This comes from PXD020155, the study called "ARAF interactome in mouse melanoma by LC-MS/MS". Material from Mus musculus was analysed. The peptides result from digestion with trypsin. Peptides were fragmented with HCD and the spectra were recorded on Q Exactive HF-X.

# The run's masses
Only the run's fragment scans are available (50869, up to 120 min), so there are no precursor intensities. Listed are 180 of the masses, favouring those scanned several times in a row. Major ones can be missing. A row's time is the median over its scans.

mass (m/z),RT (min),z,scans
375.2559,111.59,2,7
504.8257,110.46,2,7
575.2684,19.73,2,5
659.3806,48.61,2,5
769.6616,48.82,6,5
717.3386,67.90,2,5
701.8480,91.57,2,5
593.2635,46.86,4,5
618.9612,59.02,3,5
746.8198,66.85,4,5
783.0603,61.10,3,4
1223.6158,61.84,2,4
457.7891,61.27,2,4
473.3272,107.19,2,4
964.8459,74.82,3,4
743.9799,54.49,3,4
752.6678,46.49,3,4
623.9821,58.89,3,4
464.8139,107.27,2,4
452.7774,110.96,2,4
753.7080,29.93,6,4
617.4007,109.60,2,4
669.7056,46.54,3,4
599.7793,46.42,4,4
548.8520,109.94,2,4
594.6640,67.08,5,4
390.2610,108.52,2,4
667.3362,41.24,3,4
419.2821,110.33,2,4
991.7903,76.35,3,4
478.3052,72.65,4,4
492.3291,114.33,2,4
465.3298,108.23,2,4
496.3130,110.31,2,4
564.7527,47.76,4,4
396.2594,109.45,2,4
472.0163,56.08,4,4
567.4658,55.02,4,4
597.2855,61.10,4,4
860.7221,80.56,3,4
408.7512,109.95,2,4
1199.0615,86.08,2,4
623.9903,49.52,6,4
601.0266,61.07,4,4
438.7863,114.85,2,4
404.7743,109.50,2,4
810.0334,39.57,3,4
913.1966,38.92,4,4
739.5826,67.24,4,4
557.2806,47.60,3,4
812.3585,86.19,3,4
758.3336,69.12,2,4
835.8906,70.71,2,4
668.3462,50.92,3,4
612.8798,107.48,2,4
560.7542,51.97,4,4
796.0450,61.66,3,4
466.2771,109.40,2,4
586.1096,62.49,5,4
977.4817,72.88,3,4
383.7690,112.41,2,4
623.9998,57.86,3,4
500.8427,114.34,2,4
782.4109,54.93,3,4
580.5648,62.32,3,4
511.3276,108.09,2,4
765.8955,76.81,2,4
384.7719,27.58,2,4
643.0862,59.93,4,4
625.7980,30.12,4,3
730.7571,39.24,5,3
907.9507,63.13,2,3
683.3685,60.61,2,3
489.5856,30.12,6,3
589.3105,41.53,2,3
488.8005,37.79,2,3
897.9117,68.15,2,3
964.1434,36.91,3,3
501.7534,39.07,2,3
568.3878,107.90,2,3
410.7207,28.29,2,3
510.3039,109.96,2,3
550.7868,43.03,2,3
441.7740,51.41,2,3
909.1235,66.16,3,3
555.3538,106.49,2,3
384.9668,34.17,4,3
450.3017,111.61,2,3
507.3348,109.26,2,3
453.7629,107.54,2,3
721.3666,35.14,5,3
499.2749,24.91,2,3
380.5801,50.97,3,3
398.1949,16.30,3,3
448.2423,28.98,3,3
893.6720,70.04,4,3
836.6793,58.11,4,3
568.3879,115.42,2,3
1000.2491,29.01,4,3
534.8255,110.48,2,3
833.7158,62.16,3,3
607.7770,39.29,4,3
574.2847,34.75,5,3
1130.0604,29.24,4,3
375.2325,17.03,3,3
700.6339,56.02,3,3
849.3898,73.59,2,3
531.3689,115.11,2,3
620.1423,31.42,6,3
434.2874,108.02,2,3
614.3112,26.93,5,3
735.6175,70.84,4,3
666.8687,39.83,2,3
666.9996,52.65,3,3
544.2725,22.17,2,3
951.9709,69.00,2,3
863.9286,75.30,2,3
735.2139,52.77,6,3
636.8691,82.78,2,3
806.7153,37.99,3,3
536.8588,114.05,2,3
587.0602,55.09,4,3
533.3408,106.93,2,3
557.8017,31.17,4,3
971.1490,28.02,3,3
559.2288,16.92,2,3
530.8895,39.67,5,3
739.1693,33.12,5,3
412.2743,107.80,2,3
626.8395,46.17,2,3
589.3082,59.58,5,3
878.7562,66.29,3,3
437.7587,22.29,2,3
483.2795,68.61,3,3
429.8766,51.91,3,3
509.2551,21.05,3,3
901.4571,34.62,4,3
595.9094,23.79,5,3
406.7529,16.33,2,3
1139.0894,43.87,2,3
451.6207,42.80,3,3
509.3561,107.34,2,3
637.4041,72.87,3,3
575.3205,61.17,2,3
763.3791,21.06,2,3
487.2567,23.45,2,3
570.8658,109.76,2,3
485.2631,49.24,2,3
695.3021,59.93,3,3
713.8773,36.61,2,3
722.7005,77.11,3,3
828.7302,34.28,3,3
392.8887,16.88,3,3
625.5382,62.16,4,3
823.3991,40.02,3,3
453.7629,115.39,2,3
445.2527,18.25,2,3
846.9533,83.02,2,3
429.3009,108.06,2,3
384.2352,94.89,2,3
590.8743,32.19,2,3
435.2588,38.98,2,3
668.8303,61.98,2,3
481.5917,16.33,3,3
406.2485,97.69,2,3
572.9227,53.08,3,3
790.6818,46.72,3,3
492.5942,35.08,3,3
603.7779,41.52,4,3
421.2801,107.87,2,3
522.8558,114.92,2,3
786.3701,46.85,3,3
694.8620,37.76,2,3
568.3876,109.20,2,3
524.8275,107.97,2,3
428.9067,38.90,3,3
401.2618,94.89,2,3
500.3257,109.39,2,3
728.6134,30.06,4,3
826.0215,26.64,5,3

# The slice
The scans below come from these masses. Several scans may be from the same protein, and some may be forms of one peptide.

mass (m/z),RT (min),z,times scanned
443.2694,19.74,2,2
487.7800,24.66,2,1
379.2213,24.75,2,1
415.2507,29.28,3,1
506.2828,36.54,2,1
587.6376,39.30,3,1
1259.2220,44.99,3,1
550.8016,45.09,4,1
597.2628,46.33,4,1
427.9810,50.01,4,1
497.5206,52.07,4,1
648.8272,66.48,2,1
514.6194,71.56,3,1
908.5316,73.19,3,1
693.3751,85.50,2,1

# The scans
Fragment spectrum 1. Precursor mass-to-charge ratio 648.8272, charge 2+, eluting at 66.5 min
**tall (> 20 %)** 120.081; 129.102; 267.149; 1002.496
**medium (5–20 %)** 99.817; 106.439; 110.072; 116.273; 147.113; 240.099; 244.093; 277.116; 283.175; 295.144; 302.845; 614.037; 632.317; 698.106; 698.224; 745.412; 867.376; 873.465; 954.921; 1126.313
Peptide call: FFEQLDQIEK (confidence 0.99)
From: TATA-box binding protein associated factor 4 (Taf4, E9QAP7)
Peak assignments:
y1: 147.11
y5: 632.32
y6: 745.41
y7: 873.47
y8: 1002.50
b2: 295.14
y1-H2O: 129.10
a2: 267.15
internal DQ: 244.09
internal FE: 277.12
immonium F: 120.08

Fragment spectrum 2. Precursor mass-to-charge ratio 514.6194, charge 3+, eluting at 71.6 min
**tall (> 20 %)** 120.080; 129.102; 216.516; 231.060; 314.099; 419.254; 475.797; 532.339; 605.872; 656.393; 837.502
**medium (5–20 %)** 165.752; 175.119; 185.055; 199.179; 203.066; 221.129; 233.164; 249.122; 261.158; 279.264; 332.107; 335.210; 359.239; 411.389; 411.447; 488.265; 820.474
Peptide call: DDTFLLPAPLQRR (confidence 0.99)
From: TATA-box binding protein associated factor 4 (Taf4, E9QAP7)
Peak assignments:
y1: 175.12
y5++: 335.21
y7: 837.50
y7++: 419.25
y8++: 475.80
y9++: 532.34
y10++: 605.87
y11++: 656.39
b2: 231.06
b3: 332.11
y7-NH3: 820.47
b3-H2O: 314.10
a2: 203.07
internal TF-CO: 221.13
internal FL-CO: 233.16
internal TF: 249.12
internal FL: 261.16
immonium F: 120.08

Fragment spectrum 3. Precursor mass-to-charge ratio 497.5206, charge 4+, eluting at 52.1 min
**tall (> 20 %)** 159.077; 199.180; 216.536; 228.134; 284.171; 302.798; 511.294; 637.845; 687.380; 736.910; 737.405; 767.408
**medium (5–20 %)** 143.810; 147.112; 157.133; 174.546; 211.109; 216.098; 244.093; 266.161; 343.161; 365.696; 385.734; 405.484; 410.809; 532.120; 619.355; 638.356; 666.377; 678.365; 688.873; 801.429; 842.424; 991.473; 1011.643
Peptide call: SAINEVVTREYTINIHK (confidence 0.99)
From: Large ribosomal subunit protein eL31 (Rpl31, P62900)
Peak assignments:
y1: 147.11
y2: 284.17
y4: 511.29
y10++: 637.85
y11++: 687.38
y12++: 736.91
y13++: 801.43
b2: 159.08
y2-H2O: 266.16
y11-H2O++: 678.37
internal NEV: 343.16
y12++ isotope: 737.41

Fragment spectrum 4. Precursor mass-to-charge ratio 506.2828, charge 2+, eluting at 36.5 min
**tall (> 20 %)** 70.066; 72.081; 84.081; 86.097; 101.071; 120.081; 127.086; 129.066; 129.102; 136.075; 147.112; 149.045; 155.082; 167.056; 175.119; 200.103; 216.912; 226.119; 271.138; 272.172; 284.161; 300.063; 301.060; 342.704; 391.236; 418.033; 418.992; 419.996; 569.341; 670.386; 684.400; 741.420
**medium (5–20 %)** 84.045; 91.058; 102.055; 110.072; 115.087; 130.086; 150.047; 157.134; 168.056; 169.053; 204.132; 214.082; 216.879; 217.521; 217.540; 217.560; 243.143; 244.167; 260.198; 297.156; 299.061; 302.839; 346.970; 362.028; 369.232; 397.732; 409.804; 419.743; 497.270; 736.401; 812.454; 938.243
Peptide call: GAAAATPSLPR (confidence 0.99)
From: TATA-box binding protein associated factor 4 (Taf4, E9QAP7)
Peak assignments:
y1: 175.12
y2: 272.17
y5: 569.34
y6: 670.39
y7: 741.42
y8: 812.45
b2: 129.07
b3: 200.10
b4: 271.14
y8-H2O++: 397.73
a2: 101.07
a4: 243.14
precursor-H2O++: 497.27
immonium P: 70.07
immonium L/I: 86.10

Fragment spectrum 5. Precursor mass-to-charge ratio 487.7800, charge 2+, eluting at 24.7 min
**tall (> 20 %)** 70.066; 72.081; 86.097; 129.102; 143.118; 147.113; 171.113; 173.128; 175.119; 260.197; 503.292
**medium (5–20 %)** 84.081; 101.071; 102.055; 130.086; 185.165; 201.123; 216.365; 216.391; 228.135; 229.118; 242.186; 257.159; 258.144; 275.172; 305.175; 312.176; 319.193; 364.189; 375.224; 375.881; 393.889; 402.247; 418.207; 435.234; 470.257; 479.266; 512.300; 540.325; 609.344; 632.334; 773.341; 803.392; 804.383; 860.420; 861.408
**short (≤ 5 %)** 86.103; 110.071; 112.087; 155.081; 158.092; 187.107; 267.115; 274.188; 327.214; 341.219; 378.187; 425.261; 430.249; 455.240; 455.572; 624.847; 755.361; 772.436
Peptide call: GIRNVPYR (confidence 0.95)
From: Large ribosomal subunit protein eL31 (Rpl31, P62900)
Peak assignments:
y1: 175.12
y3: 435.23
b2: 171.11
b3: 327.21
b5: 540.33
b6++: 319.19
y1-NH3: 158.09
y3-NH3: 418.21
a2: 143.12
precursor-NH3++: 479.27
immonium P: 70.07
immonium V: 72.08
immonium L/I: 86.10
immonium R-NH3: 112.09

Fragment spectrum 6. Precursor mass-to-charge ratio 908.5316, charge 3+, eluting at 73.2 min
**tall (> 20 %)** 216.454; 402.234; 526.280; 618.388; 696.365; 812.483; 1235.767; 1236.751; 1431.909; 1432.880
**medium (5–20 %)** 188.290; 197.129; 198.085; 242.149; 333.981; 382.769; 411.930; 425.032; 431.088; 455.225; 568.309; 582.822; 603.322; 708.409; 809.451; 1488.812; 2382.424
Peptide call: TPQQIQLNQLQPVPVVKPTVLPGTK (confidence 0.90)
From: TATA-box binding protein associated factor 4 (Taf4, E9QAP7)
Peak assignments:
y4: 402.23
y8: 812.48
y12: 1235.77
y12++: 618.39
b4: 455.23
b5: 568.31
b6: 696.37
b7: 809.45
b13: 1488.81
internal PV: 197.13
internal QI: 242.15

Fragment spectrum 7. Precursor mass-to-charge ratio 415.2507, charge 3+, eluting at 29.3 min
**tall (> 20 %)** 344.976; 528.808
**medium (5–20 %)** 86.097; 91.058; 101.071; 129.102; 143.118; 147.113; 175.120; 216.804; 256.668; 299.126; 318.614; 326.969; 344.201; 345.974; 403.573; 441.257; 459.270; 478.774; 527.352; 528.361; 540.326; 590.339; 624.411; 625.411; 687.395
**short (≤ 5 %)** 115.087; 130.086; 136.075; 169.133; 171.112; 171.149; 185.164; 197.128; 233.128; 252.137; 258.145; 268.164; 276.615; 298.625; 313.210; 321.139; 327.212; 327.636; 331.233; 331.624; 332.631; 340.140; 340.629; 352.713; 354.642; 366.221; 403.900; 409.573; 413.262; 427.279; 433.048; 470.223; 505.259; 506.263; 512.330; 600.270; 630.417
Relative to scan 5, this peptide measures about 269.18 Da heavier. Shared peaks include scan 5's b2, b3, b5 and y1.
Peptide call: GIRNVPYRIR (confidence 0.99)
From: Large ribosomal subunit protein eL31 (Rpl31, P62900)
Peak assignments:
y1: 175.12
y5++: 352.71
y7++: 459.27
b2: 171.11
b3: 327.21
b4: 441.26
b5: 540.33
b8++: 478.77
y3-NH3: 427.28
y4-NH3: 590.34
y5-NH3: 687.40
y5-NH3++: 344.20
y8-NH3++: 528.81
a2: 143.12
a4: 413.26
a5: 512.33
precursor-NH3+++: 409.57
immonium L/I: 86.10
immonium Y: 136.08

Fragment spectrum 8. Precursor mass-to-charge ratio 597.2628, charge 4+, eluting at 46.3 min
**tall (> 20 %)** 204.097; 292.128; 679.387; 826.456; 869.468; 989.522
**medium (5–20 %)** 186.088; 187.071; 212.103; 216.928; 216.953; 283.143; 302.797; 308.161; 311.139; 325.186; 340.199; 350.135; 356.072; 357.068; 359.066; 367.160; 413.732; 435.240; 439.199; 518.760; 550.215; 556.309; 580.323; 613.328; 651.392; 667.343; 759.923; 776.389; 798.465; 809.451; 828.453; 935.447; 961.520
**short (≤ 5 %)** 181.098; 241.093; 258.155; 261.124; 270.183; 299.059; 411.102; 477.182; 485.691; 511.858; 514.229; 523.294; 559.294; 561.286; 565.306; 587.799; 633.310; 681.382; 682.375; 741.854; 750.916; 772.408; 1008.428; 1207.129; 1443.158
Peptide call: no confident match

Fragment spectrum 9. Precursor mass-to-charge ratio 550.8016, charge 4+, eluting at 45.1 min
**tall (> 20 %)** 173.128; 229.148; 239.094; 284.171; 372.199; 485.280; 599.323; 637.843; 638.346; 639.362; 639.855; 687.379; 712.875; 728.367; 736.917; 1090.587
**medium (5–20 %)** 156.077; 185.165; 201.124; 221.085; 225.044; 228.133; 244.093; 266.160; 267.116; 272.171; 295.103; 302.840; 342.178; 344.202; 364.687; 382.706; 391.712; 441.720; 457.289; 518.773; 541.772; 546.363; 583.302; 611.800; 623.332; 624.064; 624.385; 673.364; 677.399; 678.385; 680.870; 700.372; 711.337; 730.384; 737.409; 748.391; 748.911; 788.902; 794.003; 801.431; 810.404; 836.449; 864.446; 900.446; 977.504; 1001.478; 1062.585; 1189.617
Compared with scan 3, this peptide measures about 213.12 Da heavier. The peaks in common include scan 3's y2, y10++, y11++, y12++ and y13++. Shifted by that mass: scan 3's b2 to 372.20 (b4 here).
Peptide call: GRSAINEVVTREYTINIHK (confidence 0.90)
From: Large ribosomal subunit protein eL31 (Rpl31, P62900)
Peak assignments:
y2: 284.17
y5: 624.39
y10++: 637.84
y11++: 687.38
y12++: 736.92
y13++: 801.43
b4: 372.20
b5: 485.28
b6: 599.32
b7: 728.37
b7++: 364.69
b14++: 788.90
y2-H2O: 266.16
y11-H2O++: 678.39
b7-NH3: 711.34
b8-NH3: 810.40
b15-H2O++: 836.45
a4: 344.20
a5: 457.29
a7: 700.37
internal VT-CO: 173.13
internal VT: 201.12
internal IN: 228.13
internal NE: 244.09
y10++ isotope: 638.35

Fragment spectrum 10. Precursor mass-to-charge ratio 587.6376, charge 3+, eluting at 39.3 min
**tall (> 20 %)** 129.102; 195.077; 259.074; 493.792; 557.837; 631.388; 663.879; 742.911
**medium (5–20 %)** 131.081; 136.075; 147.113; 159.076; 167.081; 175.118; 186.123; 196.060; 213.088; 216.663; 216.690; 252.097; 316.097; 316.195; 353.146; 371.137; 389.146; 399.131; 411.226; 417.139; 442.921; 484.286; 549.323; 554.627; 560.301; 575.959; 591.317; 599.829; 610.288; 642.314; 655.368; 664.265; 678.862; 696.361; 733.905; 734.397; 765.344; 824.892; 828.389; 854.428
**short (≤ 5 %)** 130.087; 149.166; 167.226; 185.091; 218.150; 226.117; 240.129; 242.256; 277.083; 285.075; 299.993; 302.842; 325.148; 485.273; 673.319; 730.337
Peptide call: EM(ox)GTPDVRIDTRLNK (confidence 0.90)
From: Large ribosomal subunit protein eL31 (Rpl31, P62900)
Peak assignments:
y1: 147.11
y2++: 131.08
y5: 631.39
y5++: 316.20
y9++: 557.84
y11++: 663.88
y13++: 742.91
b2: 277.08
y1-H2O: 129.10
y1-NH3: 130.09
y9-NH3++: 549.32
y11-NH3++: 655.37
y13-H2O++: 733.91
y13-NH3++: 734.40
b2-CH4SO: 213.09
b2-H2O: 259.07
b3-H2O: 316.10
b4-H2O: 417.14
internal GT: 159.08
internal DVRI: 484.29

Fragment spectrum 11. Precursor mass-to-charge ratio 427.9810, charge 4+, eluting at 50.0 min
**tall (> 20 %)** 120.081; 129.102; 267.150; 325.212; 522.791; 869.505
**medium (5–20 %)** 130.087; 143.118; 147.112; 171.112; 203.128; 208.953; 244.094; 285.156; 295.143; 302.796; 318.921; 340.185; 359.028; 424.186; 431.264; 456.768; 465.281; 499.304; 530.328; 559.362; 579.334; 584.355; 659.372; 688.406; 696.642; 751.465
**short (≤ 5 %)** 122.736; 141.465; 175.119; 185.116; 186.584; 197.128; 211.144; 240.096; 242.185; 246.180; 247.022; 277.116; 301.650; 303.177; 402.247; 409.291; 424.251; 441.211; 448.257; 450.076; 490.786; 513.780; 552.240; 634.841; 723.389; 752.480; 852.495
Peptide call: FFEQLDQIEKQRK (confidence 0.99)
From: TATA-box binding protein associated factor 4 (Taf4, E9QAP7)
Peak assignments:
y1: 147.11
y3: 431.26
y4: 559.36
y5: 688.41
y7++: 465.28
y8++: 522.79
y9++: 579.33
b2: 295.14
b3: 424.19
b4: 552.24
y1-H2O: 129.10
y1-NH3: 130.09
y7-NH3++: 456.77
y8-H2O++: 513.78
y10-NH3++: 634.84
a2: 267.15
immonium F: 120.08

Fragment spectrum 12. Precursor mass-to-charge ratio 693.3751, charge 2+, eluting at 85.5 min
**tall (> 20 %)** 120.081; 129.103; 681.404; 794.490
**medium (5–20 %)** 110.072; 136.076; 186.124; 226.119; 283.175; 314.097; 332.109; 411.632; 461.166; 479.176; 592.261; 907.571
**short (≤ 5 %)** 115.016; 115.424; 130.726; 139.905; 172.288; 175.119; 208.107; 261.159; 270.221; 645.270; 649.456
Against scan 2, this peptide measures about 156.10 Da lighter. Shared peaks include scan 2's b3 and y1. Moved by the same mass: that scan's y7 to 681.40 (y6 here).
Peptide call: DDTFLLPAPLQR (confidence 0.90)
From: TATA-box binding protein associated factor 4 (Taf4, E9QAP7)
Peak assignments:
y1: 175.12
y6: 681.40
y7: 794.49
y8: 907.57
b3: 332.11
b4: 479.18
b5: 592.26
b3-H2O: 314.10
b4-H2O: 461.17
internal FL: 261.16
immonium F: 120.08

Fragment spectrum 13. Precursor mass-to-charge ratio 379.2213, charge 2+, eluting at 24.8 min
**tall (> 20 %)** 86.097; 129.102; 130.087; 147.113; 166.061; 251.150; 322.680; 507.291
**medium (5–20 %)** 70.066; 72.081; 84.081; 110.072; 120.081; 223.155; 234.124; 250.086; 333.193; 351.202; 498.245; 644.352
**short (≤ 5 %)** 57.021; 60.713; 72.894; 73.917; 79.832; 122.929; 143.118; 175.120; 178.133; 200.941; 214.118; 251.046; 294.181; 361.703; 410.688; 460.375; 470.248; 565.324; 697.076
Peptide call: IHGVGFK (confidence 0.99)
From: Large ribosomal subunit protein eL31 (Rpl31, P62900)
Peak assignments:
y1: 147.11
y2: 294.18
y3: 351.20
y5: 507.29
y6: 644.35
y6++: 322.68
b2: 251.15
y1-H2O: 129.10
y1-NH3: 130.09
y3-H2O: 333.19
a2: 223.16
internal GVG: 214.12
immonium V: 72.08
immonium K-NH3: 84.08
immonium L/I: 86.10
immonium H: 110.07
immonium F: 120.08

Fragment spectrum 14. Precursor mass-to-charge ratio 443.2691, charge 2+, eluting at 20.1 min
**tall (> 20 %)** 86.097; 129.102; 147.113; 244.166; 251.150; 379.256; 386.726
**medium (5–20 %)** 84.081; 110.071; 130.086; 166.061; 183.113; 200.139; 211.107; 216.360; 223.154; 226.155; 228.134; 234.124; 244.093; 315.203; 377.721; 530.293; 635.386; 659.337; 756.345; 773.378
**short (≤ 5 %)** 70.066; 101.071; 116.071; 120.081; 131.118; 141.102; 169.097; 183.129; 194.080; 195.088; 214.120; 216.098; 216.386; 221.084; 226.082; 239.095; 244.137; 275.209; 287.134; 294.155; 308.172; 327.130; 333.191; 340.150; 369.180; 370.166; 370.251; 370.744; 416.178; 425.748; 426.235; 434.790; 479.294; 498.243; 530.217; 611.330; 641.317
Against scan 13, the neutral mass is about 128.10 Da heavier. Shared peaks include that scan's b2 and y1. Shifted by that mass, divided by the ion's charge: that scan's y3 to 479.29 (y4 here), y5 to 635.39 (y6 here), y6++ to 386.73 (y7++ here).
Peptide call: IHGVGFKK (confidence 0.99)
From: Large ribosomal subunit protein eL31 (Rpl31, P62900)
Peak assignments:
y1: 147.11
y2: 275.21
y4: 479.29
y6: 635.39
y7++: 386.73
b2: 251.15
b3: 308.17
b6: 611.33
y1-H2O: 129.10
y1-NH3: 130.09
a2: 223.15
internal GVG: 214.12
internal HGV: 294.16
internal GFK: 333.19
immonium K-NH3: 84.08
immonium L/I: 86.10
immonium H: 110.07
immonium F: 120.08
Probable second peptide in the scan: LNESQAPK, charge 2, m/z 443.74; its peaks: b2 228.13, y2 244.17, y3 315.20, y5 530.29, y6 659.34, y7 773.38

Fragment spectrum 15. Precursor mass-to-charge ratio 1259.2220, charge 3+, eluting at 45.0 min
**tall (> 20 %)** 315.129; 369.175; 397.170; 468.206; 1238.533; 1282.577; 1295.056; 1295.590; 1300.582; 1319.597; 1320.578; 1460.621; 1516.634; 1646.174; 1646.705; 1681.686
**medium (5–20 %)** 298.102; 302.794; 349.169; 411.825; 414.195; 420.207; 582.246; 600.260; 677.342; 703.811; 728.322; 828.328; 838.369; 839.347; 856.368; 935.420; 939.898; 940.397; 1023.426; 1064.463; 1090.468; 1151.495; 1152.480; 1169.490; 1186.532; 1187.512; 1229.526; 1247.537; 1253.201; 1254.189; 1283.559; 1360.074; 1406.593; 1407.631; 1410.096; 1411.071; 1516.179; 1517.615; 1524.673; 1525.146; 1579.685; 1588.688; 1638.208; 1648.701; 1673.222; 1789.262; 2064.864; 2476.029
Peptide call: QADVADQQTTELPAENGETENQSPASEEEKEAKSD (confidence 0.99)
From: Non-histone chromosomal protein HMG-14 (Hmgn1, P18608)
Peak assignments:
y3: 349.17
y4: 420.21
y6: 677.34
y8: 935.42
y9: 1064.46
y10: 1151.50
y12: 1319.60
y13: 1406.59
y13++: 703.81
y15: 1648.70
y17++: 939.90
y19: 2064.86
y23: 2476.03
y23++: 1238.53
y24++: 1295.06
y26++: 1410.10
y27++: 1460.62
y28++: 1524.67
y29++: 1588.69
y30++: 1646.17
y31++: 1681.69
b3: 315.13
b4: 414.20
b6: 600.26
b7: 728.32
b8: 856.37
b11: 1187.51
b12: 1300.58
y14-H2O: 1516.63
y23-H2O++: 1229.53
y28-NH3++: 1516.18
y29-H2O++: 1579.69
y31-NH3++: 1673.22
b3-NH3: 298.10
b4-NH3: 397.17
b5-NH3: 468.21
b6-H2O: 582.25
b8-H2O: 838.37
b8-NH3: 839.35
b9-NH3: 940.40
b11-H2O: 1169.49
b12-H2O: 1282.58
b12-NH3: 1283.56
precursor-H2O+++: 1253.20

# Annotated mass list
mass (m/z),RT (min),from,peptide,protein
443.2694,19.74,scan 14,IHGVGFKK,Rpl31
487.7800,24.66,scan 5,GIRNVPYR,Rpl31
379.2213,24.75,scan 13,IHGVGFK,Rpl31
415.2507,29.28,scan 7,GIRNVPYRIR,Rpl31
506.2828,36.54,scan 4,GAAAATPSLPR,Taf4
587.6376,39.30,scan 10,EM(ox)GTPDVRIDTRLNK,Rpl31
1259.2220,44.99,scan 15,QADVADQQTTELPAENGETENQSPASEEEKEAKSD,Hmgn1
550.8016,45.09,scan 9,GRSAINEVVTREYTINIHK,Rpl31
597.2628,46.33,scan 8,no label,-
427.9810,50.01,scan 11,FFEQLDQIEKQRK,Taf4
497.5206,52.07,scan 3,SAINEVVTREYTINIHK,Rpl31
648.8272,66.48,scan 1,FFEQLDQIEK,Taf4
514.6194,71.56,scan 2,DDTFLLPAPLQRR,Taf4
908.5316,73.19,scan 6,TPQQIQLNQLQPVPVVKPTVLPGTK,Taf4
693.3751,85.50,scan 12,DDTFLLPAPLQR,Taf4

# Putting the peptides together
- Scans 1, 2, 4, 6, 11 and 12: 6 peptides of TATA-box binding protein associated factor 4 (Taf4, E9QAP7). These scans cover residues 362-372, 736-760, 826-838 and 903-915 of its 1042 residues.
- Scans 3, 5, 7, 9, 10, 13 and 14: 7 peptides of Large ribosomal subunit protein eL31 (Rpl31, P62900). These scans cover residues 13-31, 33-40, 56-70 and 76-85 of its 125 residues.